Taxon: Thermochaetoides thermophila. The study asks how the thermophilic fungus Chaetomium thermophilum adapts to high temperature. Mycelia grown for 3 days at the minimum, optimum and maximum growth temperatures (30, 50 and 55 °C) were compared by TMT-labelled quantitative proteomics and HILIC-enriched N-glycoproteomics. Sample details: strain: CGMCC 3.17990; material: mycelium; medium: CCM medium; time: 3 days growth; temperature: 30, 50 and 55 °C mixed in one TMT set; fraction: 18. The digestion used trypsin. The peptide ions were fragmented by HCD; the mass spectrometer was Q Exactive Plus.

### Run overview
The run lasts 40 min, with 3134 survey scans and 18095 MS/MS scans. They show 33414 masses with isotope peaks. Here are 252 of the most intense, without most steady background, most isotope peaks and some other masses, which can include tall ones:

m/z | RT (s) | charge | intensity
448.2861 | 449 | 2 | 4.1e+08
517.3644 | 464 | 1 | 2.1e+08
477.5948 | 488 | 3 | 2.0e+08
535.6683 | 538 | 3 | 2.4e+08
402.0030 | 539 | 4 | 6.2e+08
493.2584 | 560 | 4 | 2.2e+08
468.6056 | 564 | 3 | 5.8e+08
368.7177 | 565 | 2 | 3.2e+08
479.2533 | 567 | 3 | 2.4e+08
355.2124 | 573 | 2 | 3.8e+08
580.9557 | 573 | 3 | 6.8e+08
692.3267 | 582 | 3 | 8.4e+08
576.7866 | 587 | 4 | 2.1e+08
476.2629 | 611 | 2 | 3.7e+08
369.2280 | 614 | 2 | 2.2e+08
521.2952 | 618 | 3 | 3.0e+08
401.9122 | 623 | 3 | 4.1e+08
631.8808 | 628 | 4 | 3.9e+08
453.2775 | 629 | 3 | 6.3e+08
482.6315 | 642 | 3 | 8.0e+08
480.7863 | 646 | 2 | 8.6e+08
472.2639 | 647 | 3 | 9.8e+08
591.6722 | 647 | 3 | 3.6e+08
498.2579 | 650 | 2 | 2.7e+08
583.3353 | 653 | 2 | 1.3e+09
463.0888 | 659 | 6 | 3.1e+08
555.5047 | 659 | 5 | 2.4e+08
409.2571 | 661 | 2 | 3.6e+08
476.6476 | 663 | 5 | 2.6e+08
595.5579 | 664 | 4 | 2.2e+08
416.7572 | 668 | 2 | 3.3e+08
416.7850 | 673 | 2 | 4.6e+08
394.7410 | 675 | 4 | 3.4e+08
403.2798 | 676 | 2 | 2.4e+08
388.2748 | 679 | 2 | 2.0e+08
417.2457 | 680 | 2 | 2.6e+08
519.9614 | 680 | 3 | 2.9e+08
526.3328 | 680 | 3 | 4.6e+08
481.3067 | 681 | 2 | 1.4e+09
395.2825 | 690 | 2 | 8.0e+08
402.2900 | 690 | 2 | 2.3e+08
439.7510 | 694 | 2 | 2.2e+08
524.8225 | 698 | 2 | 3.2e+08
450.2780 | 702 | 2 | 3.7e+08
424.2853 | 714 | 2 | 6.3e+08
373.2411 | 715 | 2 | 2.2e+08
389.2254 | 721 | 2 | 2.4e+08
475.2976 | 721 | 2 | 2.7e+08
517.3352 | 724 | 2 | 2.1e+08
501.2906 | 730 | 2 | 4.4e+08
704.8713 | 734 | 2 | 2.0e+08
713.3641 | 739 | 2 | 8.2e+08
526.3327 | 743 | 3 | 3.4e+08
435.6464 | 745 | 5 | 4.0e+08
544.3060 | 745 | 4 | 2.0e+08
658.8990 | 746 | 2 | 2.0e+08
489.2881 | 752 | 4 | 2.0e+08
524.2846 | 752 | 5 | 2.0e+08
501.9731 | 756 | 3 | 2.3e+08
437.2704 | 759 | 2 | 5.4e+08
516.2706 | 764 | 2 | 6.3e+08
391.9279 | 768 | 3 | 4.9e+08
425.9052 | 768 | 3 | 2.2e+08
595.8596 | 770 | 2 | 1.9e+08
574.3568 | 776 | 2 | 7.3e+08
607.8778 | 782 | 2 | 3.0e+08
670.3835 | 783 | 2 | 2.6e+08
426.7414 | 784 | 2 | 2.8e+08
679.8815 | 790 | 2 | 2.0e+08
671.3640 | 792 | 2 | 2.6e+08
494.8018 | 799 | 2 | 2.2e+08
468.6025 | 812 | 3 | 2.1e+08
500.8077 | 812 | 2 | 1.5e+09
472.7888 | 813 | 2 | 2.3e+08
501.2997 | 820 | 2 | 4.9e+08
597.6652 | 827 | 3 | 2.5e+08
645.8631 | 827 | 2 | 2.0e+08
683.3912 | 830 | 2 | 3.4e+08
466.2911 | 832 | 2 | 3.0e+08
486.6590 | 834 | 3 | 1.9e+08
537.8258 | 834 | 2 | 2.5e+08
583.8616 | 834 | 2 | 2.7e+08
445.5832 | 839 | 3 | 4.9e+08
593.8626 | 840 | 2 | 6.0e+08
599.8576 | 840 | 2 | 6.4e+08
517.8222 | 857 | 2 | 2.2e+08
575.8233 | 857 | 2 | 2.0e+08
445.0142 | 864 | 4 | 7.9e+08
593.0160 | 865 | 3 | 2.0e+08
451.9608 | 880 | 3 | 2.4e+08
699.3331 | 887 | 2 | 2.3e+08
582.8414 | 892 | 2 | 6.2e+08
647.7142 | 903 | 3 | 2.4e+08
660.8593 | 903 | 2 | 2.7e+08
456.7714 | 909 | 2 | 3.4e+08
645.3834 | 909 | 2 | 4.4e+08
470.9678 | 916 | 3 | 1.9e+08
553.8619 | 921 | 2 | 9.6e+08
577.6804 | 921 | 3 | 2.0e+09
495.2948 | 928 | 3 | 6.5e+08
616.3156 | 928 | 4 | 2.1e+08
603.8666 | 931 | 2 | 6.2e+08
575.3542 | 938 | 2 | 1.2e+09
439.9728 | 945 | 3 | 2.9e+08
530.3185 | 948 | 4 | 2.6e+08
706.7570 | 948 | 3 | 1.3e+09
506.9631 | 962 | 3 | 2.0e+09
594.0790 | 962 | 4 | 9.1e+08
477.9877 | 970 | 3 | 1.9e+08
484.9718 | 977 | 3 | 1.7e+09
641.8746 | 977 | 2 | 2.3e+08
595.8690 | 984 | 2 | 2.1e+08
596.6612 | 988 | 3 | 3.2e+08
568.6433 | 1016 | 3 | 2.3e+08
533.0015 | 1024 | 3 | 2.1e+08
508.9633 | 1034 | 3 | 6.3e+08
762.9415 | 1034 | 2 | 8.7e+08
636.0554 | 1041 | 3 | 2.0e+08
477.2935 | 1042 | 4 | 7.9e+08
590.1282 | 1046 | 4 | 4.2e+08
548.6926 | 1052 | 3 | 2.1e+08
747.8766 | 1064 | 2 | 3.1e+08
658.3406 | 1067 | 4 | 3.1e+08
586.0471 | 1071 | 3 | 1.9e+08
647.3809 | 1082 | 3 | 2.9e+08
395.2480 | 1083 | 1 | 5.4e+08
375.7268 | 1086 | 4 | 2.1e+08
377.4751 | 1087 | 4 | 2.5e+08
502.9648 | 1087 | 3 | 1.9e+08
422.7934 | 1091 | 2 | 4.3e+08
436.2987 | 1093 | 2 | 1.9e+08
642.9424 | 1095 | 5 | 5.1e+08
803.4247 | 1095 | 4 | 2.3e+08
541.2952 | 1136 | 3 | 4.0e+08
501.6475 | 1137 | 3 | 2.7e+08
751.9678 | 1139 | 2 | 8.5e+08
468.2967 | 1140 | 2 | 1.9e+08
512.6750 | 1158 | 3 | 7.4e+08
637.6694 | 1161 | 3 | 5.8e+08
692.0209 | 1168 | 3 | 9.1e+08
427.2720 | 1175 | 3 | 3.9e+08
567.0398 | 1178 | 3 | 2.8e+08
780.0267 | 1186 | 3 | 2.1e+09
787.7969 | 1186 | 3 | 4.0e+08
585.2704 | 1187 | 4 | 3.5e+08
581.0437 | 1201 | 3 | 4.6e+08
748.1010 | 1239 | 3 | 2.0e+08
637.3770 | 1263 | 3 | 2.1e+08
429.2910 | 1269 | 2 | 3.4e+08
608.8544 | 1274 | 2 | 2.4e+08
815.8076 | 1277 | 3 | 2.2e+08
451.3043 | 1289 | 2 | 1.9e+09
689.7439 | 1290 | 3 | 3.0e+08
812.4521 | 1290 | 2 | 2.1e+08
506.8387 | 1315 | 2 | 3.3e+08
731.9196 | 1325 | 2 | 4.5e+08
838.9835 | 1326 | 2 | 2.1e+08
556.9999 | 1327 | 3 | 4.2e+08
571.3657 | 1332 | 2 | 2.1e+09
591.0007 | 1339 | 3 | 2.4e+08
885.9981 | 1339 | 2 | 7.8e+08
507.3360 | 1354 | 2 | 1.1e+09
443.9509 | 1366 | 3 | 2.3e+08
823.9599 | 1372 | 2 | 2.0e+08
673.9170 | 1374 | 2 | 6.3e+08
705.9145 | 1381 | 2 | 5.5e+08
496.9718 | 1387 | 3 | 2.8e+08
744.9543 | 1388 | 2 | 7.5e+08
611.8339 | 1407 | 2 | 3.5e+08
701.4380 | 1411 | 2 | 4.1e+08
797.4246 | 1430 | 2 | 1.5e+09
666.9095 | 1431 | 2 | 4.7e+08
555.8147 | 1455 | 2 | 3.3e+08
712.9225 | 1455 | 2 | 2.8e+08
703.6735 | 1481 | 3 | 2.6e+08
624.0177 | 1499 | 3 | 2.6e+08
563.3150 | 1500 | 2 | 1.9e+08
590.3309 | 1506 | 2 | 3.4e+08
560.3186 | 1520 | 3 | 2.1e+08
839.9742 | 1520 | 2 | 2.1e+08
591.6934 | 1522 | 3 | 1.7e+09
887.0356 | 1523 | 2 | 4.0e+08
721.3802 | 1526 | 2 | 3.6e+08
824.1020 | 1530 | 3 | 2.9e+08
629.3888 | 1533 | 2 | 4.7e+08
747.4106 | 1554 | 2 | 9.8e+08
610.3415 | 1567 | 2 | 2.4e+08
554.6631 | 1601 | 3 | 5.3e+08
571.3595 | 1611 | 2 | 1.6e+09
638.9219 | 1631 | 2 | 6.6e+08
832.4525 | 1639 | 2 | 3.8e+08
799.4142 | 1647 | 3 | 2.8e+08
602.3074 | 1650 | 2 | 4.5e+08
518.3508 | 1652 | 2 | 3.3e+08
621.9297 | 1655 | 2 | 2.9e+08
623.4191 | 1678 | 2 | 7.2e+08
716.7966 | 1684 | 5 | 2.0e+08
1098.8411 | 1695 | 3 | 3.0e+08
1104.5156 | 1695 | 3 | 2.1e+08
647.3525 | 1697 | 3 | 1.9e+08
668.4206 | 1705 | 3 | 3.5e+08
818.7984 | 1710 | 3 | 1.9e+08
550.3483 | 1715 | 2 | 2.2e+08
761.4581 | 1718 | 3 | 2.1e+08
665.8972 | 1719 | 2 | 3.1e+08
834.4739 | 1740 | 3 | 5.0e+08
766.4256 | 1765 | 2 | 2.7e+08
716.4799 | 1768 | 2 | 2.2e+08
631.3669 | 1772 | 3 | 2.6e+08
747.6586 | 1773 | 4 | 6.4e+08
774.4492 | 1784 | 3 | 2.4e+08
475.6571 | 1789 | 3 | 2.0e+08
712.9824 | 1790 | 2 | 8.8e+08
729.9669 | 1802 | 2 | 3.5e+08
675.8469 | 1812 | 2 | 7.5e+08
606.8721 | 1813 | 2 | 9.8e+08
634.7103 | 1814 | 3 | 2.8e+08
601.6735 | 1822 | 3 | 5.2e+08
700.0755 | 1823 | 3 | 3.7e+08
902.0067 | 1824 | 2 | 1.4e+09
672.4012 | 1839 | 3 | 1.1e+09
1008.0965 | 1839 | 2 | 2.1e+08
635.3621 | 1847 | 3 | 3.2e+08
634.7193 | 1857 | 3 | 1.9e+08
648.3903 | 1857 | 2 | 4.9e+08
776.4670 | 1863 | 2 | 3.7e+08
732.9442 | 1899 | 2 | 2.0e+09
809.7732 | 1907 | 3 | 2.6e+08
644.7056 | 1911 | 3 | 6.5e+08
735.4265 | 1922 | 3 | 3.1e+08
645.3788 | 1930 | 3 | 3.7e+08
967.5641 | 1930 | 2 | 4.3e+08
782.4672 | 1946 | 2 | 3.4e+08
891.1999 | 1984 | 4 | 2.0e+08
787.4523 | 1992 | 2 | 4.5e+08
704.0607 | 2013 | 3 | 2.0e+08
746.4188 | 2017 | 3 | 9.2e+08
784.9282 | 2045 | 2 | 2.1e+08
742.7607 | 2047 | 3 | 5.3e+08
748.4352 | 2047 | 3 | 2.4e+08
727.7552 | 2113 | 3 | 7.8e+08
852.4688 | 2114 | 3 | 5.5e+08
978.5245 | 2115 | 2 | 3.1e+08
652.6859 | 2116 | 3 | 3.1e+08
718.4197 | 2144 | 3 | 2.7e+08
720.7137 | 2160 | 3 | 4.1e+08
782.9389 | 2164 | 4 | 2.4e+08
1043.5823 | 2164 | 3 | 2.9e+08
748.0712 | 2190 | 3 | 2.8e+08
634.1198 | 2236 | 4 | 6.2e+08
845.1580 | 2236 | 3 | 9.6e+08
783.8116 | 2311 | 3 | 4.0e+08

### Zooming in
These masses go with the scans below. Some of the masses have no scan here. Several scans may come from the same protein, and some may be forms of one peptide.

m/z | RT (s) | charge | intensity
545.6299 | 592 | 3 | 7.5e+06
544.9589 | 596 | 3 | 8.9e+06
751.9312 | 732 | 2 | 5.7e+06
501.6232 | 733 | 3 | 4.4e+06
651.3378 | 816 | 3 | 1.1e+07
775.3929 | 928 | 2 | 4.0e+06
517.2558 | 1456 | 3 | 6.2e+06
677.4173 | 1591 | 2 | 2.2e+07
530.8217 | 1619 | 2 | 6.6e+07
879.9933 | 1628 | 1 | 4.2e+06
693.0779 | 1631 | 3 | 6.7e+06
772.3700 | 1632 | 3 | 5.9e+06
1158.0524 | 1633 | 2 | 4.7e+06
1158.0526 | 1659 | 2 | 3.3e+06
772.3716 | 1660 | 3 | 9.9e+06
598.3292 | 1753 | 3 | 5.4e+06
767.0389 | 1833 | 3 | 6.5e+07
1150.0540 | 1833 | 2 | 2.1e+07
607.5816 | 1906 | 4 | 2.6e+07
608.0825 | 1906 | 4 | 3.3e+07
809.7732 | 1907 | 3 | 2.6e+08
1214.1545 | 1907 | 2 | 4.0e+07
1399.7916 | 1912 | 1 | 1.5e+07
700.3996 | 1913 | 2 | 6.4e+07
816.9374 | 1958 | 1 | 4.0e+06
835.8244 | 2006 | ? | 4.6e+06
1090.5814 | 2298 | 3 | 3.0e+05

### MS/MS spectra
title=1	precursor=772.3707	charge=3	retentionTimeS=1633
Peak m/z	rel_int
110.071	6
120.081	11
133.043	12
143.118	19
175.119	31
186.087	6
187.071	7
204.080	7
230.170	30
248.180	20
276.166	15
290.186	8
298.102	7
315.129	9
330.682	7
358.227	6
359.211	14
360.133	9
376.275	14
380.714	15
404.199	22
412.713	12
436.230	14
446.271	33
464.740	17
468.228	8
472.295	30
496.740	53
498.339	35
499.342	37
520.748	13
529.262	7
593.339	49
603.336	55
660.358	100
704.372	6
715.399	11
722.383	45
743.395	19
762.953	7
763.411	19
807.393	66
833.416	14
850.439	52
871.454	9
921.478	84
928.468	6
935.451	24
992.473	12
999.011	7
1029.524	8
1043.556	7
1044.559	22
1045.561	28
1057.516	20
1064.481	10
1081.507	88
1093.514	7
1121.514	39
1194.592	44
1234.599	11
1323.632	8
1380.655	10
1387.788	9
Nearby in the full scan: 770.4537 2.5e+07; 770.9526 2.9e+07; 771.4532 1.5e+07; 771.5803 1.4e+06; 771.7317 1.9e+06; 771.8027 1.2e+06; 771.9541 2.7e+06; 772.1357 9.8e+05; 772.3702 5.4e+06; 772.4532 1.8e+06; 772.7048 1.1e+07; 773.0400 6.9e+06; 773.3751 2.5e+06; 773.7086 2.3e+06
Identified fragments:
y(1) +R 175.119
y(2) +T 276.166
y(4) +GL 446.271
y(5) +F 593.339
y(6) +E 722.383
y(7) +Q 850.439
y(8) +A 921.478
y(9) +C(cam) 1081.507
y(10) +L 1194.592
y(11) +E 1323.632
y(12) +G 1380.655
b(1) +(tmt)-E 359.211
b(2) +L 472.295
b(3) +M 603.336
b(4) +G 660.358
b(5) +M(ox) 807.393
b(6) +Q 935.451
b(7) +G 992.473
b(8) +E 1121.514
b(9) +L 1234.599
y(6)-H2O 704.372
y(7)-NH3 833.416
y(9)-NH3 1064.481
b(5)-CH4SO 743.395
b(6)-CH4SO 871.454
b(7)-CH4SO 928.468
b(8)-CH4SO 1057.516
a(8) 1093.514
internal-QG 186.087
internal-GE 187.071
internal-QGE 315.129
internal-C(cam)AQ 360.133
F immonium 120.081
C(cam) immonium 133.043
tag ion 230.170
Peptide call: (tmt)-ELMGM(ox)QGELC(cam)AQEFGLTR [99%]

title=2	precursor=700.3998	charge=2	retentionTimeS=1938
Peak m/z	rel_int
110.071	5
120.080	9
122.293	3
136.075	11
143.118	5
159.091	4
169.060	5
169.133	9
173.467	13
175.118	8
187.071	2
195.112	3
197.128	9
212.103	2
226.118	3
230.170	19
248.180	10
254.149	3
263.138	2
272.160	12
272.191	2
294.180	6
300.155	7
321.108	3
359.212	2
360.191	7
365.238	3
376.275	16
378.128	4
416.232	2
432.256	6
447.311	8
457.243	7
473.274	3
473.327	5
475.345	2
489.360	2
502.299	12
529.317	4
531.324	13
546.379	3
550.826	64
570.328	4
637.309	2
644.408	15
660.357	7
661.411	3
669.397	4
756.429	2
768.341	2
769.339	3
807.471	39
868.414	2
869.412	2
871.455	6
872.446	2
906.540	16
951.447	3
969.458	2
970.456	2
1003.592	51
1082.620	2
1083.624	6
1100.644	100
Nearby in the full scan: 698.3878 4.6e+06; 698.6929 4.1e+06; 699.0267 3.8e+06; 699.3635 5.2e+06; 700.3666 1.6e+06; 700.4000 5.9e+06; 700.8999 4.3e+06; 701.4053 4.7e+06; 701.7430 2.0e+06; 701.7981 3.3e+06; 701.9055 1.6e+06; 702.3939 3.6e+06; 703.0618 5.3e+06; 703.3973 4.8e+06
Identified fragments:
y(1) +R 175.118
y(4) +SVA 432.256
y(5) +V 531.324
y(6) +I 644.408
y(7) +Y 807.471
y(8) +V 906.540
y(9) +P 1003.592
y(9)++ 502.299
y(10) +P 1100.644
y(10)++ 550.826
b(2) +(ac)-SG 187.071
b(3) +L 300.155
y(10)-NH3 1083.624
b(2)-H2O 169.060
a(3) 272.160
internal-PV-CO 169.133
internal-PP 195.112
internal-PV 197.128
internal-VY 263.138
internal-PPV 294.180
internal-PVY 360.191
internal-PPVY 457.243
internal-PVYI 473.274
internal-PPVYI 570.328
internal-PPVYIV 669.397
Y immonium 136.075
Peptide call: (ac)-SGLPPVYIVSVAR [99%]

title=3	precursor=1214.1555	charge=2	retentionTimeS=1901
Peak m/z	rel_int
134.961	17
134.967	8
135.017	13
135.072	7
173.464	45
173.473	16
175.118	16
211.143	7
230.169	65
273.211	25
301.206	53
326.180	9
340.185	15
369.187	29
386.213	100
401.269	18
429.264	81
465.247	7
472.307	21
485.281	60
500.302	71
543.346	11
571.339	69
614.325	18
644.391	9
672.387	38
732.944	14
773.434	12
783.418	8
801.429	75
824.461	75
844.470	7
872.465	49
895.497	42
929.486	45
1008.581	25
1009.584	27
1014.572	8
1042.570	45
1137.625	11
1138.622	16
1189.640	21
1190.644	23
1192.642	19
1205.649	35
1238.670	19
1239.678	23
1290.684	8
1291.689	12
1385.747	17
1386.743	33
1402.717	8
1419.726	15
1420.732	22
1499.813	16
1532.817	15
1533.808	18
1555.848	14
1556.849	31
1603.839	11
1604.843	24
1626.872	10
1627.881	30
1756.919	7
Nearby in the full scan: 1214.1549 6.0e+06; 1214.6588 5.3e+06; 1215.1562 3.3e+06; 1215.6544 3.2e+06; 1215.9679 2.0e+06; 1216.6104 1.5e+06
Identified fragments:
y(1) +R 175.118
y(4) +PGG 386.213
y(5) +V 485.281
y(6) +E 614.325
y(8) +PI 824.461
y(9) +A 895.497
y(10) +I 1008.581
y(11) +E 1137.625
y(12) +T 1238.670
y(13) +F 1385.747
y(15) +GL 1555.848
y(16) +A 1626.872
b(1) +(tmt)-A 301.206
b(2) +Q 429.264
b(3) +A 500.302
b(4) +A 571.339
b(5) +T 672.387
b(6) +E 801.429
b(7) +A 872.465
b(8) +G 929.486
b(9) +L 1042.570
b(10) +F 1189.640
b(11) +T 1290.684
b(12) +E 1419.726
b(13) +I 1532.817
b(14) +A 1603.839
y(4)-NH3 369.187
b(6)-H2O 783.418
a(1) 273.211
a(2) 401.269
a(3) 472.307
a(4) 543.346
a(5) 644.391
a(6) 773.434
a(7) 844.470
a(9) 1014.572
precursor-NH3++ 1205.649
internal-PI 211.143
internal-PIE 340.185
tag ion 230.169
y(10) iso1 1009.584
y(11) iso1 1138.622
b(10) iso1 1190.644
y(12) iso1 1239.678
b(11) iso1 1291.689
b(12) iso1 1420.732
b(13) iso1 1533.808
Peptide call: (tmt)-AQAATEAGLFTEIAPIEVPGGR [99%]

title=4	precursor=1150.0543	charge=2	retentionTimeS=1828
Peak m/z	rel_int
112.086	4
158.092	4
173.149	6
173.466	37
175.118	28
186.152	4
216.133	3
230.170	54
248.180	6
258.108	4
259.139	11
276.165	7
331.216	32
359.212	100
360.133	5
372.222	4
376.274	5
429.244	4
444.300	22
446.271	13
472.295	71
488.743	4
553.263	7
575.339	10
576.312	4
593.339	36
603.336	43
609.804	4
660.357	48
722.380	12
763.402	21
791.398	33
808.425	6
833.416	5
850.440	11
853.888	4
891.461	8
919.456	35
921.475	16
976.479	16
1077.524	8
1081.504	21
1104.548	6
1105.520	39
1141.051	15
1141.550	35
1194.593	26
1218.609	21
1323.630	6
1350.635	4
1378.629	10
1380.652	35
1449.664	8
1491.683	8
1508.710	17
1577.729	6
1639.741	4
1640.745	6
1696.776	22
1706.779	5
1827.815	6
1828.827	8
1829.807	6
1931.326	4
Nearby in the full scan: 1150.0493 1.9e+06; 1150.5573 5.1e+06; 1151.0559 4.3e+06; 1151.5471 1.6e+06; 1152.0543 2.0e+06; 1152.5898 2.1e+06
Compared with scan 1, the neutral mass is about 16.00 Da lighter. The peaks in common include that scan's y(5), y(6), y(7), y(8), y(9), y(10), y(11) and y(12). Shifted by that mass: scan 1's b(5) to 791.398, b(6) to 919.456, b(7) to 976.479, b(8) to 1105.520, b(9) to 1218.609.
Identified fragments:
y(1) +R 175.118
y(2) +T 276.165
y(4) +GL 446.271
y(5) +F 593.339
y(6) +E 722.380
y(7) +Q 850.440
y(8) +A 921.475
y(9) +C(cam) 1081.504
y(10) +L 1194.593
y(11) +E 1323.630
y(12) +G 1380.652
y(13) +Q 1508.710
y(14) +M 1639.741
y(15) +G 1696.776
y(16) +M 1827.815
b(1) +(tmt)-E 359.212
b(2) +L 472.295
b(3) +M 603.336
b(4) +G 660.357
b(5) +M 791.398
b(6) +Q 919.456
b(7) +G 976.479
b(8) +E 1105.520
b(9) +L 1218.609
b(10) +C(cam) 1378.629
b(11) +A 1449.664
b(12) +Q 1577.729
b(13) +E 1706.779
y(1)-NH3 158.092
y(2)-NH3 259.139
y(3)-NH3 372.222
y(4)-NH3 429.244
y(5)-NH3 576.312
y(7)-NH3 833.416
y(13)-NH3 1491.683
a(1) 331.216
a(2) 444.300
a(3) 575.339
a(5) 763.402
a(6) 891.461
a(8) 1077.524
a(10) 1350.635
precursor-H2O++ 1141.051
precursor-NH3++ 1141.550
internal-QE 258.108
internal-C(cam)AQ 360.133
R-NH3 immonium 112.086
tag ion 230.170
y(14) iso1 1640.745
y(16) iso1 1828.827
Peptide call: (tmt)-ELMGMQGELC(cam)AQEFGLTR [99%]

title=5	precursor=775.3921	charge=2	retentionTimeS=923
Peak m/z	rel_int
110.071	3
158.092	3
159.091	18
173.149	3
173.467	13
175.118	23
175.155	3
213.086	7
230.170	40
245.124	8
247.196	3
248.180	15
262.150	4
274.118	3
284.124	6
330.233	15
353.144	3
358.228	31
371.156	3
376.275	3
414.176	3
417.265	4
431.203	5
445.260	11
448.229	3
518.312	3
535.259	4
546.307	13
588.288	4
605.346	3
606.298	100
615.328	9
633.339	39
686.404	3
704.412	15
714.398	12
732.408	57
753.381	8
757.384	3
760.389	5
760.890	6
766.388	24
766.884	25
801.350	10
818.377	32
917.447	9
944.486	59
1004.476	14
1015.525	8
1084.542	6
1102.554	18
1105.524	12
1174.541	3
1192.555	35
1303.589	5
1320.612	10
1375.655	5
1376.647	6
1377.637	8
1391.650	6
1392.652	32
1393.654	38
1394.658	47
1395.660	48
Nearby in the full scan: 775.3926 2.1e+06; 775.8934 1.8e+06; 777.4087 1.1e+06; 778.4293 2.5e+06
Identified fragments:
y(1) +R 175.118
y(2) +S 262.150
y(3) +W 448.229
y(4) +S 535.259
y(5) +A 606.298
y(7) +PD 818.377
y(8) +V 917.447
y(9) +S 1004.476
y(10) +T 1105.524
y(11) +S 1192.555
b(1) +(tmt)-Q 358.228
b(2) +S 445.260
b(3) +T 546.307
b(4) +S 633.339
b(5) +V 732.408
b(7) +PD 944.486
b(8) +A 1015.525
b(9) +S 1102.554
b(11) +WS 1375.655
y(1)-NH3 158.092
y(2)-NH3 245.124
y(3)-NH3 431.203
y(5)-H2O 588.288
y(7)-NH3 801.350
y(11)-H2O 1174.541
b(4)-H2O 615.328
b(5)-H2O 714.398
b(9)-H2O 1084.542
a(1) 330.233
a(2) 417.265
a(3) 518.312
a(4) 605.346
a(5) 704.412
precursor-H2O++ 766.388
precursor-NH3++ 766.884
internal-PD 213.086
internal-SW 274.118
internal-PDA 284.124
internal-PDAS 371.156
W immonium 159.091
tag ion 230.170
b(11) iso1 1376.647
Peptide call: (tmt)-QSTSVPDASWSR [99%]

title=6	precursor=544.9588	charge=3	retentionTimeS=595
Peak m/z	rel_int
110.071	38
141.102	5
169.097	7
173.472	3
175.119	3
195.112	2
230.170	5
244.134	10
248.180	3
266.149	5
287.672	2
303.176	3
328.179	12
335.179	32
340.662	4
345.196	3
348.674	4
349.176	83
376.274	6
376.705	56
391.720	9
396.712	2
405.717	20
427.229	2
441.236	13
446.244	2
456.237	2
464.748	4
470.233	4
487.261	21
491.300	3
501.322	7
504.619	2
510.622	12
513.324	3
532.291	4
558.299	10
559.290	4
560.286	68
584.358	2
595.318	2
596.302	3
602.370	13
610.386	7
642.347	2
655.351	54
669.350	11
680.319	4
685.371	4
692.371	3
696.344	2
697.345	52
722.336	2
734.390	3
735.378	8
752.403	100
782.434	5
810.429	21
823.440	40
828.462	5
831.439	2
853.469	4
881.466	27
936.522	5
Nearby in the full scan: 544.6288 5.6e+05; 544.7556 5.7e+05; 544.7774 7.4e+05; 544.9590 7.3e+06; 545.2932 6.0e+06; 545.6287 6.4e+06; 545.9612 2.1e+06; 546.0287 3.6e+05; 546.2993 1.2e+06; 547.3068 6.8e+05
Identified fragments:
y(1) +R 175.119
y(5) 487.261
y(5)++ 244.134
y(6) +A 558.299
y(7) +P 655.351
y(7)++ 328.179
y(8) +P 752.403
y(8)++ 376.705
y(9) +A 823.440
y(10) +L 936.522
b(1) +(tmt)-D 345.196
b(2) +T 446.244
b(3) +N 560.286
b(4) +H 697.345
b(4)++ 349.176
b(5) +L 810.429
b(5)++ 405.717
b(6) +A 881.466
b(6)++ 441.236
y(5)-NH3 470.233
y(8)-H2O 734.390
y(8)-NH3 735.378
b(4)-NH3 680.319
b(4)-NH3++ 340.662
b(5)-H2O++ 396.712
a(3) 532.291
a(4) 669.350
a(5) 782.434
a(6) 853.469
internal-AP-CO 141.102
internal-AP 169.097
internal-PP 195.112
internal-APP 266.149
H immonium 110.071
tag ion 230.170
Peptide call: (tmt)-DTNHLAPPAPASGR [99%]

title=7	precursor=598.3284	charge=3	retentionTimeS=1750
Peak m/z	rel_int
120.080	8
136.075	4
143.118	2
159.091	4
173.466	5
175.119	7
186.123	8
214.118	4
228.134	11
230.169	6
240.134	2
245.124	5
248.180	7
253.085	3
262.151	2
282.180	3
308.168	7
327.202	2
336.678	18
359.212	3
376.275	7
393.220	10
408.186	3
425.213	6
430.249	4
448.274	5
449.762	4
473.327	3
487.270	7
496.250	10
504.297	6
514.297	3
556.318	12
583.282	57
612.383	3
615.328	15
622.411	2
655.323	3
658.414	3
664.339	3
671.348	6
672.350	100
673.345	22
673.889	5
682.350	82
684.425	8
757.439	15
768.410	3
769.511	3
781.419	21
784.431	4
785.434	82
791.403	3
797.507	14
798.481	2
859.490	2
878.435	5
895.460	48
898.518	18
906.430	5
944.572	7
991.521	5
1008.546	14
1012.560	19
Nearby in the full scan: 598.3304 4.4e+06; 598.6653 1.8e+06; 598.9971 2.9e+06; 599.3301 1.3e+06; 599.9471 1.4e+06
Identified fragments:
y(1) +R 175.119
y(2) +S 262.151
y(3) +Y 425.213
y(4) +A 496.250
y(5) +S 583.282
y(6) +V 682.350
y(7) +V 781.419
y(8) +N 895.460
y(9) +L 1008.546
b(1) +(tmt)-E 359.212
b(2) +A 430.249
b(3) +G 487.270
b(4) +Q 615.328
b(5) +G 672.350
b(6) +L 785.434
b(7) +L 898.518
b(8) +N 1012.560
y(2)-NH3 245.124
y(3)-NH3 408.186
y(6)-H2O 664.339
y(8)-NH3 878.435
y(9)-NH3 991.521
b(5)-NH3 655.323
b(6)-NH3 768.410
a(6) 757.439
internal-NV-CO 186.123
internal-NV 214.118
internal-LN 228.134
internal-LNV 327.202
Y immonium 136.075
tag ion 230.169
Peptide call: (tmt)-EAGQGLLNVVSAYSR [99%]

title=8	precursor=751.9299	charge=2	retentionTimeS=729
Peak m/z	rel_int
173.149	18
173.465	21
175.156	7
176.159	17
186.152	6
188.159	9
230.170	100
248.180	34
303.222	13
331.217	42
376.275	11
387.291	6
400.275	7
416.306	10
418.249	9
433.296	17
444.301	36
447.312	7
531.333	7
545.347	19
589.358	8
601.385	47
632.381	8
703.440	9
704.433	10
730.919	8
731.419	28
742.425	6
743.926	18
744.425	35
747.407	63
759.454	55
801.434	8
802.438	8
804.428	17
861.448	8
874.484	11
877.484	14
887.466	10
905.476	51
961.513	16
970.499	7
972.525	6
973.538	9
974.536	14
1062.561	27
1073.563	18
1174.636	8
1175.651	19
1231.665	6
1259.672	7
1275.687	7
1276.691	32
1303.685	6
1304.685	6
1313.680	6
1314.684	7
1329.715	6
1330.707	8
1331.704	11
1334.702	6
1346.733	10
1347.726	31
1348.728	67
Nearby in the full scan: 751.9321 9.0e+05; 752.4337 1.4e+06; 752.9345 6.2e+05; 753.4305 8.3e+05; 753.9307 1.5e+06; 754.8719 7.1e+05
Identified fragments:
y(1) +K(tmt) 376.275
y(2) +A 447.312
y(7) 972.525
b(1) +(tmt)-T 331.217
b(2) +S 418.249
b(3) +I 531.333
y(5)-NH3 801.434
a(1) 303.222
tag ion 230.170
y(5)-NH3 iso1 802.438
Peptide call: (tmt)-TSIGPDQQAK(tmt) [90%]

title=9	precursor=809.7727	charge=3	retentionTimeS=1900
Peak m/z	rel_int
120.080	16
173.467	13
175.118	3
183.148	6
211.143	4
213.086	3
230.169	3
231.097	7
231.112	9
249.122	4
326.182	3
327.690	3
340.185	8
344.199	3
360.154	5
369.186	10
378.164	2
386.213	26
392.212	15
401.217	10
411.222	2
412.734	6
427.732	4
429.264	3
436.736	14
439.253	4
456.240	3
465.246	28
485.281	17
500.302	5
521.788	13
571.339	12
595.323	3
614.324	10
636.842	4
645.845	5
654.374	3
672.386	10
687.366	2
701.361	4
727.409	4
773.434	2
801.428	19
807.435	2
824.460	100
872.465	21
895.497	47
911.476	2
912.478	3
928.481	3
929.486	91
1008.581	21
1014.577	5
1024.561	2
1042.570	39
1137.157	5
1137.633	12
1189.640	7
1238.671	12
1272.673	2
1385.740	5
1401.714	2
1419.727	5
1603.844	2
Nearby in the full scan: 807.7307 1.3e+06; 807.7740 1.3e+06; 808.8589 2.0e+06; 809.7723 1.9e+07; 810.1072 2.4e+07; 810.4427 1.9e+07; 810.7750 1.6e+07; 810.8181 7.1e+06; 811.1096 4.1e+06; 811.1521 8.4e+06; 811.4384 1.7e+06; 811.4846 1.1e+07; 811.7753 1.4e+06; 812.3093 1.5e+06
The same neutral mass as scan 3, at another charge and at about the same time. The peaks in common include scan 3's y(5), y(6), y(8), y(9), y(10), y(11), y(12) and y(13).
Identified fragments:
y(1) +R 175.118
y(4) +PGG 386.213
y(5) +V 485.281
y(6) +E 614.324
y(7) +I 727.409
y(8) +P 824.460
y(8)++ 412.734
y(9) +A 895.497
y(10) +I 1008.581
y(11) +E 1137.633
y(12) +T 1238.671
y(13) +F 1385.740
b(2) +(tmt)-AQ 429.264
b(3) +A 500.302
b(4) +A 571.339
b(5) +T 672.386
b(6) +E 801.428
b(7) +A 872.465
b(8) +G 929.486
b(9) +L 1042.570
b(10) +F 1189.640
b(12) +TE 1419.727
b(14) +IA 1603.844
y(4)-NH3 369.186
y(8)-NH3 807.435
b(5)-H2O 654.374
b(8)-H2O 911.476
b(9)-H2O 1024.561
b(11)-H2O 1272.673
b(12)-H2O 1401.714
a(6) 773.434
a(9) 1014.577
internal-PI-CO 183.148
internal-PI 211.143
internal-TE-H2O 213.086
internal-TE 231.097
internal-FT-H2O 231.112
internal-FT 249.122
internal-PIE 340.185
internal-FTE-H2O 360.154
internal-FTE 378.164
internal-EIAP 411.222
internal-PIEV 439.253
F immonium 120.080
tag ion 230.169
b(8)-H2O iso1 912.478
Peptide call: (tmt)-AQAATEAGLFTEIAPIEVPGGR [99%]

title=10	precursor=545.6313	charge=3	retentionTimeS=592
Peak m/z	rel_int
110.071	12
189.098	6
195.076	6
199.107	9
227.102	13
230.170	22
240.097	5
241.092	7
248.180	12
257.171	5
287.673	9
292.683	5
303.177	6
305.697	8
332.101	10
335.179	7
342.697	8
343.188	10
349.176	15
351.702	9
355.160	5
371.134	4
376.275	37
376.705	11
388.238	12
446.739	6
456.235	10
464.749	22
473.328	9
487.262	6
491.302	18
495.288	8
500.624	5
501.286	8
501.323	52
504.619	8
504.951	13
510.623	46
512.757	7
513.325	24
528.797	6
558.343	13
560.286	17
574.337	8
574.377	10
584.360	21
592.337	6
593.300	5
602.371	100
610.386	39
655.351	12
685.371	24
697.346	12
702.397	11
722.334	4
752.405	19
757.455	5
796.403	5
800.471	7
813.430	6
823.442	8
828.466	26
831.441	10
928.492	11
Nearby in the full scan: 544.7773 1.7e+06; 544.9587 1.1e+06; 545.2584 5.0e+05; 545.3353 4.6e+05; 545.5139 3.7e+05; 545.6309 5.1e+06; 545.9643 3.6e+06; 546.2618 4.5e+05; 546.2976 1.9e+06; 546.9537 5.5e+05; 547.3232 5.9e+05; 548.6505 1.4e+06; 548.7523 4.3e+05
Identified fragments:
y(5) 487.262
y(7) +PA 655.351
y(8) +P 752.405
y(8)++ 376.705
y(9) +A 823.442
b(3) +(tmt)-DTN 560.286
b(4) +H 697.346
b(4)++ 349.176
H immonium 110.071
tag ion 230.170
Peptide call: (tmt)-DTNHLAPPAPASGR at M+2 [60%]; (tmt)-PSSEVREEDK(tmt) at M+1 [5%]
Another sequence also explains some of the peaks.

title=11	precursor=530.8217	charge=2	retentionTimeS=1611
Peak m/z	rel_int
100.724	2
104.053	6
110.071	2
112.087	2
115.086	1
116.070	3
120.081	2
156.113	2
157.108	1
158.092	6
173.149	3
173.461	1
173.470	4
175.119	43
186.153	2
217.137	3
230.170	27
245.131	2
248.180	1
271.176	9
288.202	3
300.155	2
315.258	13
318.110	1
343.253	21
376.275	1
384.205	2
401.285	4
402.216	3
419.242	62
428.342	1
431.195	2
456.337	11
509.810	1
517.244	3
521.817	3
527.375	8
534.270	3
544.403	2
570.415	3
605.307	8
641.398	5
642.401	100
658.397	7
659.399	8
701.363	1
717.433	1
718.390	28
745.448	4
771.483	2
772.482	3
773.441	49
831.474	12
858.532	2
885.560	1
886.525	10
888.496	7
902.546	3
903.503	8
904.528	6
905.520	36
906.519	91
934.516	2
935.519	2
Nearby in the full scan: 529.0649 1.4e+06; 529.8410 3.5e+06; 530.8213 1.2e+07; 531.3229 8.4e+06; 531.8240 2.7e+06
Identified fragments:
y(1) +R 175.119
y(2) +I 288.202
y(3) +M 419.242
y(4) +D 534.270
y(5) +A 605.307
y(6) +I 718.390
b(1) +(tmt)-I 343.253
b(2) +I 456.337
b(3) +A 527.375
b(4) +D 642.401
b(5) +M 773.441
b(6) +I 886.525
y(1)-H2O 157.108
y(1)-NH3 158.092
y(2)-NH3 271.176
y(3)-NH3 402.216
y(4)-NH3 517.244
y(6)-NH3 701.363
a(1) 315.258
a(2) 428.342
a(5) 745.448
a(6) 858.532
precursor-H2O++ 521.817
internal-MI-CO 217.137
internal-MI 245.131
internal-IAD 300.155
internal-ADM 318.110
internal-IADM 431.195
M immonium 104.053
R-NH3 immonium 112.087
tag ion 230.170
Peptide call: (tmt)-IIADMIR [99%]

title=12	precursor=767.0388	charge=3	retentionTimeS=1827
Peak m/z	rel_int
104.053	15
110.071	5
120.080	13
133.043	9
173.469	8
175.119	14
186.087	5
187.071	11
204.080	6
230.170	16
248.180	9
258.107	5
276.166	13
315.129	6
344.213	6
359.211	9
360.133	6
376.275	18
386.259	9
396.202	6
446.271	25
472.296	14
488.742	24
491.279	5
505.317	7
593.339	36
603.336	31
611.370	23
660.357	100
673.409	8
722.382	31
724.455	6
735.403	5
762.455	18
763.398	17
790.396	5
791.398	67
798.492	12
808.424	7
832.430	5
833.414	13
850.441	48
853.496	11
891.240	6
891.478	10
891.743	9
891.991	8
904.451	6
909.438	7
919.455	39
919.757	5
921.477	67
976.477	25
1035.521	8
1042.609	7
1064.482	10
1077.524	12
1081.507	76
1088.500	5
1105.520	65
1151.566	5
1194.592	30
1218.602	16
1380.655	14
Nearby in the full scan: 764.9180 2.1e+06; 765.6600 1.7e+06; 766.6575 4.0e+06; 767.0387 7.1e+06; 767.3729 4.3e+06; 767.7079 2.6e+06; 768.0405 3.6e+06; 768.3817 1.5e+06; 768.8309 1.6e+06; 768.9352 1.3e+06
Same neutral mass as scan 4, in a different charge state and at about the same time. Recurring here: scan 4's y(4), y(5), y(6), y(7), y(8), y(9), y(10) and y(12).
Identified fragments:
y(1) +R 175.119
y(2) +T 276.166
y(4) +GL 446.271
y(5) +F 593.339
y(6) +E 722.382
y(7) +Q 850.441
y(8) +A 921.477
y(9) +C(cam) 1081.507
y(10) +L 1194.592
y(12) +GE 1380.655
b(1) +(tmt)-E 359.211
b(2) +L 472.296
b(3) +M 603.336
b(4) +G 660.357
b(5) +M 791.398
b(6) +Q 919.455
b(7) +G 976.477
b(8) +E 1105.520
b(9) +L 1218.602
y(7)-H2O 832.430
y(7)-NH3 833.414
y(8)-NH3 904.451
y(9)-NH3 1064.482
b(8)-NH3 1088.500
a(5) 763.398
a(8) 1077.524
internal-QG 186.087
internal-GE 187.071
internal-QE 258.107
internal-QGE 315.129
internal-C(cam)AQ 360.133
M immonium 104.053
F immonium 120.080
C(cam) immonium 133.043
tag ion 230.170
Peptide call: (tmt)-ELMGMQGELC(cam)AQEFGLTR [99%]

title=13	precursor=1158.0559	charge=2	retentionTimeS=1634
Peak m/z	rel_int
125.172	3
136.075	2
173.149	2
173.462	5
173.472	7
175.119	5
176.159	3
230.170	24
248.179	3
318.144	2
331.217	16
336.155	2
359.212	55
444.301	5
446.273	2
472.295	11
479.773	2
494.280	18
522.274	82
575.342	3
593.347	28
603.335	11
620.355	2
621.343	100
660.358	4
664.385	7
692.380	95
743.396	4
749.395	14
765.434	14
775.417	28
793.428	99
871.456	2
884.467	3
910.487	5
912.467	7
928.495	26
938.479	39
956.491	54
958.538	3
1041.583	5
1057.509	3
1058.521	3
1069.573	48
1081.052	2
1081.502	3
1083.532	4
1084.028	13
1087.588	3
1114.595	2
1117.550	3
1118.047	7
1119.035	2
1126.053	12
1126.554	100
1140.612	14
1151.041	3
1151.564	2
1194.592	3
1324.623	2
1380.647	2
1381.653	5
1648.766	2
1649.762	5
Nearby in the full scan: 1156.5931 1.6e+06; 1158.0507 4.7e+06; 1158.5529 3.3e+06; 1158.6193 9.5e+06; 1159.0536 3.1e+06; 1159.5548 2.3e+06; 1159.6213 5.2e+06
Same neutral mass as scan 1, in a different charge state and at about the same time. The peaks in common include that scan's b(2), b(3), b(4), y(1), y(4), y(9), y(10) and y(12).
Identified fragments:
y(1) +R 175.119
y(4) +GLT 446.273
y(9) 1081.502
y(10) +L 1194.592
y(12) +GE 1380.647
b(1) +(tmt)-E 359.212
b(2) +L 472.295
b(3) +M 603.335
b(4) +G 660.358
y(15)-CH4SO 1648.766
b(5)-CH4SO 743.396
b(6)-CH4SO 871.456
b(8)-CH4SO 1057.509
a(1) 331.217
a(2) 444.301
a(3) 575.342
precursor-CH4SO++ 1126.053
tag ion 230.170
b(8)-CH4SO iso1 1058.521
Peptide call: (tmt)-ELMGM(ox)QGELC(cam)AQEFGLTR [90%]

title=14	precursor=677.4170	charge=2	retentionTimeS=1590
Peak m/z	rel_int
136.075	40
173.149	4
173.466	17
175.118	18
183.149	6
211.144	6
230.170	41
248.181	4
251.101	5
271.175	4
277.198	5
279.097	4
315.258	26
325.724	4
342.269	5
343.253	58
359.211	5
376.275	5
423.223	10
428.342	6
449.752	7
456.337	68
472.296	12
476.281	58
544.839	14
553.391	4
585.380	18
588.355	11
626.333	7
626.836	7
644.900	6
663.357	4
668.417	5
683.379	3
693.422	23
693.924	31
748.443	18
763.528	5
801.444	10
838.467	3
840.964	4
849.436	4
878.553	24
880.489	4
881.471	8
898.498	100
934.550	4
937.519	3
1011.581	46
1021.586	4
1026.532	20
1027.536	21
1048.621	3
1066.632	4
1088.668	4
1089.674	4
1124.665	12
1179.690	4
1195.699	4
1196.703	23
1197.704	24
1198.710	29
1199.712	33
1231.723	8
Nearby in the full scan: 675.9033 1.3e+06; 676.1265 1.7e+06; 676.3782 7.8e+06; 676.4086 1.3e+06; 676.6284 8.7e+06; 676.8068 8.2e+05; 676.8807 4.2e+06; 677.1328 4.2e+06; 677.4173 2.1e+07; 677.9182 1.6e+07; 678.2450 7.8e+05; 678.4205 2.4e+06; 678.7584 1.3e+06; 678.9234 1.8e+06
Identified fragments:
y(1) +R 175.118
y(4) +TSI 476.281
y(7) +PID 801.444
y(8) +P 898.498
y(8)++ 449.752
y(9) +L 1011.581
b(1) +(tmt)-I 343.253
b(2) +L 456.337
b(3) +P 553.391
b(5) +PI 763.528
b(6) +D 878.553
b(8) +TS 1066.632
y(2)-NH3 271.175
y(8)-H2O 880.489
y(8)-NH3 881.471
b(8)-H2O 1048.621
a(1) 315.258
a(2) 428.342
precursor-H2O++ 668.417
internal-LP-CO 183.149
internal-LP 211.144
internal-PPID 423.223
tag ion 230.170
Peptide call: (tmt)-ILPPIDTSIR [99%]
Probable co-eluting peptide: (tmt)-ELLYYDYQPLSPEK(tmt)EK(tmt), charge 4, m/z 676.38; its peaks: y(1) 376.275, b(2) 472.296, b(3) 585.380, b(4) 748.443, b(6) 1026.532, y(5) 1088.668

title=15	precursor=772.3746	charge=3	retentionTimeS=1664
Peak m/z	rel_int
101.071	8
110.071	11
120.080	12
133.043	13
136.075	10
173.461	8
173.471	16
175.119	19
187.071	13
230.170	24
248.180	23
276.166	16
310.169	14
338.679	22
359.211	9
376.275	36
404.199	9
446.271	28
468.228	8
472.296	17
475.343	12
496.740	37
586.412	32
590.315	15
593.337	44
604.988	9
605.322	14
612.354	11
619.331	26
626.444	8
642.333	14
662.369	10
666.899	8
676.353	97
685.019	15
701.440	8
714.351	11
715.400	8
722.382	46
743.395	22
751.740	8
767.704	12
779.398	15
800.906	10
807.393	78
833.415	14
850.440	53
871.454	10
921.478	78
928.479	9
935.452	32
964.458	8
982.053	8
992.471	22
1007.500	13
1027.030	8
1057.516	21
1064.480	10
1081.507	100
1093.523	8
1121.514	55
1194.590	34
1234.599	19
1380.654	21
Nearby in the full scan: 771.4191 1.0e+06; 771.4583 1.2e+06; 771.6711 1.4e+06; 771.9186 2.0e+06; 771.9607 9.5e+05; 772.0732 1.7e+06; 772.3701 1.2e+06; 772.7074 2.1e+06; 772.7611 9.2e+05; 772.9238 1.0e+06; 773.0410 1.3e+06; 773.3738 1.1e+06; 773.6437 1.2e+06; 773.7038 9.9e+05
The same neutral mass as scan 13, in a different charge state and at about the same time. A modification may sit on another residue here, which would move the fragments between the two sites. The peaks in common include that scan's b(1), b(2), y(1), y(4), y(9), y(10) and y(12).
Identified fragments:
y(1) +R 175.119
y(2) +T 276.166
y(4) +GL 446.271
y(5) +F 593.337
y(6) +E 722.382
y(7) +Q 850.440
y(8) +A 921.478
y(9) +C(cam) 1081.507
y(10) +L 1194.590
y(12) +GE 1380.654
b(1) +(tmt)-E 359.211
b(2) +L 472.296
b(3) +M(ox) 619.331
b(4) +G 676.353
b(5) +M 807.393
b(6) +Q 935.452
b(7) +G 992.471
b(8) +E 1121.514
b(9) +L 1234.599
y(7)-NH3 833.415
y(9)-NH3 1064.480
b(4)-CH4SO 612.354
b(5)-CH4SO 743.395
b(6)-CH4SO 871.454
b(7)-CH4SO 928.479
b(8)-CH4SO 1057.516
a(5) 779.398
a(8) 1093.523
internal-GE 187.071
Q immonium 101.071
F immonium 120.080
C(cam) immonium 133.043
tag ion 230.170
Peptide call: (tmt)-ELM(ox)GMQGELC(cam)AQEFGLTR [99%]

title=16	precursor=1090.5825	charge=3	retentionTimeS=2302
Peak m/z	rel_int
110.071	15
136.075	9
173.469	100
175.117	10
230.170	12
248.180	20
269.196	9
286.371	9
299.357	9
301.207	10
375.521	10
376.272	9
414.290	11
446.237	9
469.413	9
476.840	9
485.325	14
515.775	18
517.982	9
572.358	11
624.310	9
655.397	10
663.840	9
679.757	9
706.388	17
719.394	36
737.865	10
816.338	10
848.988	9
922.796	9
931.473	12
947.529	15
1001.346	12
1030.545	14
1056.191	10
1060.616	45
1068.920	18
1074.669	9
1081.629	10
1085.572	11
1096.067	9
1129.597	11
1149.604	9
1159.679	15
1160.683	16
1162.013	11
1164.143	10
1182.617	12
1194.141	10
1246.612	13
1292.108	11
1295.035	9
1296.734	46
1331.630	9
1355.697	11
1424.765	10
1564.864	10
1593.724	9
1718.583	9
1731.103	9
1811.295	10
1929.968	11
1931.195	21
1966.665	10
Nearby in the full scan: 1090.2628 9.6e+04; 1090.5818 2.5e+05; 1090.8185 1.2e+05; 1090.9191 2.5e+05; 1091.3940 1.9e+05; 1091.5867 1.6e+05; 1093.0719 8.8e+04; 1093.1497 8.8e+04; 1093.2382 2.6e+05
Identified fragments:
y(1) +R 175.117
y(4) +SSP 446.237
y(6) +FL 706.388
y(8) +QL 947.529
y(9) +L 1060.616
y(10) +V 1159.679
y(11) +H 1296.734
b(1) +(tmt)-A 301.207
b(2) +I 414.290
b(3) +A 485.325
b(4) +S 572.358
b(5) +M(ox) 719.394
b(7) +PD 931.473
b(8) +V 1030.545
b(10) +TD 1246.612
b(23)++ 1355.697
b(5)-CH4SO 655.397
b(10)-CH4SO 1182.617
b(19)-H2O++ 1096.067
precursor-CH4SO+++ 1068.920
H immonium 110.071
tag ion 230.170
y(10) iso1 1160.683
Peptide call: (tmt)-AIASM(ox)PDVTDVELSQAVHVLQLFLSSPR at M+1 [95%]

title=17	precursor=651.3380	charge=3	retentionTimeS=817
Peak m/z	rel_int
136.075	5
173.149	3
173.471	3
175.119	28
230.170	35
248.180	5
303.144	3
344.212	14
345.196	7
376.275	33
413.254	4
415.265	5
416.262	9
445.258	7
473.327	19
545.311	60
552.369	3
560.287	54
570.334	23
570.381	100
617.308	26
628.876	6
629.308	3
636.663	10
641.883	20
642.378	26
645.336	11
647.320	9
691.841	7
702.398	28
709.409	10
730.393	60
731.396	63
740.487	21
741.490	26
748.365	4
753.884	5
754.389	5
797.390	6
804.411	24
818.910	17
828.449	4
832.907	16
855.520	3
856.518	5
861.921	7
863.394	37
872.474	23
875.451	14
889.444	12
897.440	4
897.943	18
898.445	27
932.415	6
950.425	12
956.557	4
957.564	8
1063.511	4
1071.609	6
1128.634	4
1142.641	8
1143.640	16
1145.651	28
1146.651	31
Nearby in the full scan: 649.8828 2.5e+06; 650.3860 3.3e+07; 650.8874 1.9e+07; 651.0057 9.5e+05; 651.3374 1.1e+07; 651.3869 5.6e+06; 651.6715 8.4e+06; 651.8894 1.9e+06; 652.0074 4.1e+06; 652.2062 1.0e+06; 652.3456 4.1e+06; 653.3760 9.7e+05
Identified fragments:
y(1) +R 175.119
y(5) 570.334
y(9)++ 545.311
y(14)++ 753.884
y(15)++ +T 804.411
b(1) +(tmt)-D 345.196
b(4) +TGG 560.287
b(5) +S 647.320
b(6) +T 748.365
b(7) +D 863.394
b(8) +S 950.425
b(9) +I 1063.511
b(11)++ +YR 691.841
b(13)++ +PN 797.390
b(14)++ +A 832.907
b(15)++ +I 889.444
y(6)-NH3 709.409
y(7)-NH3 872.474
y(9)-H2O 1071.609
b(5)-H2O 629.308
b(8)-H2O 932.415
precursor-H2O+++ 645.336
Y immonium 136.075
tag ion 230.170
y(14)++ iso1 754.389
Peptide call: (tmt)-DTGGSTDSIYRPNAIR [99%]
Probable co-eluting peptide: (tmt)-NTDGLPPK(tmt), charge 2, m/z 650.39; its peaks: y(1) 376.275, b(2) 445.258, y(2) 473.327, y(3) 570.381, b(4) 617.308, b(5) 730.393, y(5) 740.487, y(7) 956.557

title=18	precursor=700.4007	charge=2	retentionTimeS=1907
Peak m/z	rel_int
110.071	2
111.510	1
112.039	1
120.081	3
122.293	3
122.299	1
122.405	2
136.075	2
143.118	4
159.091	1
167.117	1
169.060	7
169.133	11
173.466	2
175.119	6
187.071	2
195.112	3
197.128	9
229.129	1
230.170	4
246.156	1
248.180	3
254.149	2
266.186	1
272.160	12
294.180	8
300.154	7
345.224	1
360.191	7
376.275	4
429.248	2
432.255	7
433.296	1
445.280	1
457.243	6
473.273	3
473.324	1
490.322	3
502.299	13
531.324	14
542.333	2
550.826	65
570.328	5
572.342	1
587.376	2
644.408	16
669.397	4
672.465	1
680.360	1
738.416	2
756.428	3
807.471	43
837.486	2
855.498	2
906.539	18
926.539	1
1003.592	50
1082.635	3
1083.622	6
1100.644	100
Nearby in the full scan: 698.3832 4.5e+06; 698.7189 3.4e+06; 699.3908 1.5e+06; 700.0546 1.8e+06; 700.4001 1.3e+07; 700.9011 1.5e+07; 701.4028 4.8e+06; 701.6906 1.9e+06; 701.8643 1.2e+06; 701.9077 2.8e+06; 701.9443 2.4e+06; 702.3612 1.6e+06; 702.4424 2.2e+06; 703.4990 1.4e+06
Same precursor as scan 2. Recurring here: scan 2's y(5), y(6), y(7), y(8), y(9), y(9)++, y(10) and y(10)++.
Identified fragments:
y(1) +R 175.119
y(2) +A 246.156
y(3) +V 345.224
y(4) +S 432.255
y(5) +V 531.324
y(6) +I 644.408
y(7) +Y 807.471
y(8) +V 906.539
y(9) +P 1003.592
y(9)++ 502.299
y(10) +P 1100.644
y(10)++ 550.826
b(2) +(ac)-SG 187.071
b(3) +L 300.154
y(2)-NH3 229.129
y(10)-H2O 1082.635
y(10)-NH3 1083.622
b(2)-H2O 169.060
a(3) 272.160
internal-PP-CO 167.117
internal-PV-CO 169.133
internal-PP 195.112
internal-PV 197.128
internal-PPV 294.180
internal-PVY 360.191
internal-PPVY 457.243
internal-PVYI 473.273
internal-PPVYI 570.328
internal-PVYIV 572.342
internal-PPVYIV 669.397
Y immonium 136.075
Peptide call: (ac)-SGLPPVYIVSVAR [99%]

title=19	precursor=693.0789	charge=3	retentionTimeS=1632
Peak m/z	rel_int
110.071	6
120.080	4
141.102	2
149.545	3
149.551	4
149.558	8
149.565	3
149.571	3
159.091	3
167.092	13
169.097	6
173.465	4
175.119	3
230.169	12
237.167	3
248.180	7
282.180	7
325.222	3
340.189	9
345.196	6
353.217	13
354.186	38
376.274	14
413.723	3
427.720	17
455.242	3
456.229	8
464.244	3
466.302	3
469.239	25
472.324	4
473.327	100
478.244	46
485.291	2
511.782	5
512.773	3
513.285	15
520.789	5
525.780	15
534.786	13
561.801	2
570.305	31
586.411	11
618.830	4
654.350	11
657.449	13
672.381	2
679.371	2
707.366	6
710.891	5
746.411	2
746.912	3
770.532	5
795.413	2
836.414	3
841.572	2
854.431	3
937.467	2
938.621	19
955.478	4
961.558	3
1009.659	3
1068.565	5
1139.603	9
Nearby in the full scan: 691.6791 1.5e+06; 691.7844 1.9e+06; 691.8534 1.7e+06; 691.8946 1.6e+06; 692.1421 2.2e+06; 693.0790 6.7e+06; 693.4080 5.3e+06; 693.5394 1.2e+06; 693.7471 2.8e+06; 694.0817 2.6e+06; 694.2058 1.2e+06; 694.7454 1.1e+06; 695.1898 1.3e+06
Identified fragments:
y(1) +K(tmt) 376.274
y(2) +P 473.327
y(2)++ 237.167
y(3) +I 586.411
y(4) +A 657.449
y(5) +L 770.532
y(6) +A 841.572
y(7) +P 938.621
y(8) +A 1009.659
b(1) +(tmt)-D 345.196
b(3) +PA 513.285
b(4) +H(cam) 707.366
b(4)++ 354.186
b(5) +F 854.431
b(5)++ 427.720
b(6) +T 955.478
b(6)++ 478.244
b(7) +I 1068.565
b(7)++ 534.786
b(8) +A 1139.603
b(8)++ 570.305
b(9)++ +P 618.830
b(10)++ +A 654.350
b(11)++ +L 710.891
b(12)++ +A 746.411
b(6)-H2O 937.467
b(6)-H2O++ 469.239
b(7)-H2O++ 525.780
a(3) 485.291
a(4) 679.371
internal-PA-CO 141.102
internal-PA 169.097
internal-IAP 282.180
internal-IAPA 353.217
internal-PALAI 466.302
H immonium 110.071
F immonium 120.080
tag ion 230.169
b(12)++ iso1 746.912
Peptide call: (tmt)-DPAH(cam)FTIAPALAIPK(tmt) [90%]

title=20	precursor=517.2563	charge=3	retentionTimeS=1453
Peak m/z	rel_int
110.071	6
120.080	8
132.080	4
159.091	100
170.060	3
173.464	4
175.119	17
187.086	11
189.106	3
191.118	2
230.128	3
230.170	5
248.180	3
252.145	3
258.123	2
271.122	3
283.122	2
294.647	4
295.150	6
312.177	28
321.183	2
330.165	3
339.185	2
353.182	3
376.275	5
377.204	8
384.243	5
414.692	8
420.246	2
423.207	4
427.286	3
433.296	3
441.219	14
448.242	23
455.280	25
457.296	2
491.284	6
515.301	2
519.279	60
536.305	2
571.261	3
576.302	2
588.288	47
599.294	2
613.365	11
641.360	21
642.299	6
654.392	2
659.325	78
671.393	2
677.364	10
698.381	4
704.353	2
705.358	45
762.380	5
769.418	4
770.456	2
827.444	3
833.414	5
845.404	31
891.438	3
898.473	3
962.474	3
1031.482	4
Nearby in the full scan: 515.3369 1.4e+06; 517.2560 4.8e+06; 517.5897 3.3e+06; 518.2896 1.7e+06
Identified fragments:
y(1) +R 175.119
y(2) +H 312.177
y(3) +E 441.219
y(4) +F 588.288
y(4)++ 294.647
y(5) +A 659.325
y(5)++ 330.165
y(6) +W 845.404
y(6)++ 423.207
y(7) +W 1031.482
b(1) +(tmt)-M(ox) 377.204
b(2) +A 448.242
b(3) +A 519.279
b(4) +W 705.358
b(5) +W 891.438
b(6) +A 962.474
y(2)-NH3 295.150
y(4)-NH3 571.261
y(5)-NH3 642.299
y(6)-NH3++ 414.692
b(2)-CH4SO 384.243
b(3)-CH4SO 455.280
b(4)-CH4SO 641.360
b(5)-CH4SO 827.444
b(6)-CH4SO 898.473
a(2) 420.246
a(3) 491.284
a(4) 677.364
internal-AW-CO 230.128
internal-AW 258.123
H immonium 110.071
F immonium 120.080
W immonium 159.091
tag ion 230.170
Peptide call: (tmt)-M(ox)AAWWAFEHR [99%]

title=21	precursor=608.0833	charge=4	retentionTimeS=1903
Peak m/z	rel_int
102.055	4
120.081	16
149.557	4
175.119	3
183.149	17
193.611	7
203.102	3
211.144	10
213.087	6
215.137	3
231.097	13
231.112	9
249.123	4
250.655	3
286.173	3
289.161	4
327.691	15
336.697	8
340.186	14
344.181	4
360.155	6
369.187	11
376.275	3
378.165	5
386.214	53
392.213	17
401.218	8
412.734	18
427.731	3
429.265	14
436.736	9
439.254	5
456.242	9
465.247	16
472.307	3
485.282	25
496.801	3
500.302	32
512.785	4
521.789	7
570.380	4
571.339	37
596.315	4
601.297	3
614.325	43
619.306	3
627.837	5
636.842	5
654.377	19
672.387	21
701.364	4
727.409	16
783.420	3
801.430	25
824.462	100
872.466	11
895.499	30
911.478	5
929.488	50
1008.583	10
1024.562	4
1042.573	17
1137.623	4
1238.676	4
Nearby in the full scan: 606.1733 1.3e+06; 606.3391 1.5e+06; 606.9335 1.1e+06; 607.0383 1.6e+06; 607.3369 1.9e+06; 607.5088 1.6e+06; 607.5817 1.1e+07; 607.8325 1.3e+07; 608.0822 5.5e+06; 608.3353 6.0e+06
Identified fragments:
y(1) +R 175.119
y(3) +GG 289.161
y(4) +P 386.214
y(4)++ 193.611
y(5) +V 485.282
y(6) +E 614.325
y(7) +I 727.409
y(8) +P 824.462
y(8)++ 412.734
y(9) +A 895.499
y(10) +I 1008.583
y(11) +E 1137.623
y(12) +T 1238.676
b(2) +(tmt)-AQ 429.265
b(3) +A 500.302
b(4) +A 571.339
b(5) +T 672.387
b(6) +E 801.430
b(7) +A 872.466
b(8) +G 929.488
b(9) +L 1042.573
y(4)-NH3 369.187
y(6)-H2O 596.315
b(5)-H2O 654.377
b(6)-H2O 783.420
b(8)-H2O 911.478
b(9)-H2O 1024.562
a(3) 472.307
internal-PI-CO 183.149
internal-TE-CO 203.102
internal-PI 211.144
internal-TE-H2O 213.087
internal-TE 231.097
internal-FT-H2O 231.112
internal-FT 249.123
internal-PIE 340.186
internal-TEI 344.181
internal-FTE-H2O 360.155
internal-FTE 378.165
internal-PIEV 439.254
E immonium 102.055
F immonium 120.081
Peptide call: (tmt)-AQAATEAGLFTEIAPIEVPGGR at M+2 [99%]

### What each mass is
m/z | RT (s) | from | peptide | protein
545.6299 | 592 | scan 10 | (tmt)-DTNHLAPPAPASGR at M+2 (uncertain) | Meiotically up-regulated protein Msb1/Mug8 domain-containing protein (G0SCJ0), if the peptide is right
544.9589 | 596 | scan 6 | (tmt)-DTNHLAPPAPASGR | Meiotically up-regulated protein Msb1/Mug8 domain-containing protein (G0SCJ0)
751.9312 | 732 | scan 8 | (tmt)-TSIGPDQQAK(tmt) | Meiotically up-regulated protein Msb1/Mug8 domain-containing protein (G0SCJ0)
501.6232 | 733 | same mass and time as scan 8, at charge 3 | (tmt)-TSIGPDQQAK(tmt) | Meiotically up-regulated protein Msb1/Mug8 domain-containing protein (G0SCJ0)
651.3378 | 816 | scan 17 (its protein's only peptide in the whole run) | (tmt)-DTGGSTDSIYRPNAIR | Coatomer subunit gamma (G0S125) (rests on one peptide)
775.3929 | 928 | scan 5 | (tmt)-QSTSVPDASWSR | Meiotically up-regulated protein Msb1/Mug8 domain-containing protein (G0SCJ0)
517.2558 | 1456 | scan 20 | (tmt)-M(ox)AAWWAFEHR | Meiotically up-regulated protein Msb1/Mug8 domain-containing protein (G0SCJ0)
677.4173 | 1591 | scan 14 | (tmt)-ILPPIDTSIR | Meiotically up-regulated protein Msb1/Mug8 domain-containing protein (G0SCJ0)
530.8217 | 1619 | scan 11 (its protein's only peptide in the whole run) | (tmt)-IIADMIR | Uncharacterized protein (G0S6P1) (rests on one peptide)
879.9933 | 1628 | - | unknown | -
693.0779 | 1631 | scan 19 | (tmt)-DPAH(cam)FTIAPALAIPK(tmt) | acetyl-CoA C-acetyltransferase (G0SBV1)
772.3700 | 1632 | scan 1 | (tmt)-ELMGM(ox)QGELC(cam)AQEFGLTR | acetyl-CoA C-acetyltransferase (G0SBV1)
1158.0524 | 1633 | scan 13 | (tmt)-ELMGM(ox)QGELC(cam)AQEFGLTR | acetyl-CoA C-acetyltransferase (G0SBV1)
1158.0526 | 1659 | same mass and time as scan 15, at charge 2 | (tmt)-ELM(ox)GMQGELC(cam)AQEFGLTR | acetyl-CoA C-acetyltransferase (G0SBV1)
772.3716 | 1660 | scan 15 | (tmt)-ELM(ox)GMQGELC(cam)AQEFGLTR | acetyl-CoA C-acetyltransferase (G0SBV1)
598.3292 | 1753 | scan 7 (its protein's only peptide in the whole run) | (tmt)-EAGQGLLNVVSAYSR | Peptidase C14 caspase domain-containing protein (G0SB27) (rests on one peptide)
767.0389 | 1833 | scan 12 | (tmt)-ELMGMQGELC(cam)AQEFGLTR | acetyl-CoA C-acetyltransferase (G0SBV1)
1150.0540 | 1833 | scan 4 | (tmt)-ELMGMQGELC(cam)AQEFGLTR | acetyl-CoA C-acetyltransferase (G0SBV1)
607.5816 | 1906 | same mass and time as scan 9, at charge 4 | (tmt)-AQAATEAGLFTEIAPIEVPGGR | acetyl-CoA C-acetyltransferase (G0SBV1)
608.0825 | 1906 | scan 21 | (tmt)-AQAATEAGLFTEIAPIEVPGGR at M+2 | acetyl-CoA C-acetyltransferase (G0SBV1)
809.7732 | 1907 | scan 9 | (tmt)-AQAATEAGLFTEIAPIEVPGGR | acetyl-CoA C-acetyltransferase (G0SBV1)
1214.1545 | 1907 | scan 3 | (tmt)-AQAATEAGLFTEIAPIEVPGGR | acetyl-CoA C-acetyltransferase (G0SBV1)
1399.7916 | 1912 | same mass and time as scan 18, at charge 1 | (ac)-SGLPPVYIVSVAR | acetyl-CoA C-acetyltransferase (G0SBV1)
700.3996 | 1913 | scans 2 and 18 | (ac)-SGLPPVYIVSVAR | acetyl-CoA C-acetyltransferase (G0SBV1)
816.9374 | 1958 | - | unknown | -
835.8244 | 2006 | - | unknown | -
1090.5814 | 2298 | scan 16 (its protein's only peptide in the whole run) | (tmt)-AIASM(ox)PDVTDVELSQAVHVLQLFLSSPR at M+1 | Coatomer subunit gamma (G0S125) (rests on one peptide)

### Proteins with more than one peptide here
- Scans 1, 2, 3, 4, 9, 12, 13, 15, 18, 19 and 21: 4 peptides of acetyl-CoA C-acetyltransferase (CTHT_0054890, G0SBV1, Chaetomium thermophilum). These scans cover residues 2-14, 160-177, 191-212 and 289-303 of its 398 residues.
- Scans 5, 6, 8, 14 and 20: 5 peptides of Meiotically up-regulated protein Msb1/Mug8 domain-containing protein (CTHT_0057410, G0SCJ0, Chaetomium thermophilum). These scans cover residues 197-206, 345-356, 430-439, 576-585 and 714-727 of its 1063 residues. Scan 10 may belong here too.
- Scans 16 and 17: 2 peptides of Coatomer subunit gamma (CTHT_0012100, G0S125, Chaetomium thermophilum). These scans cover residues 107-122 and 290-317 of its 917 residues.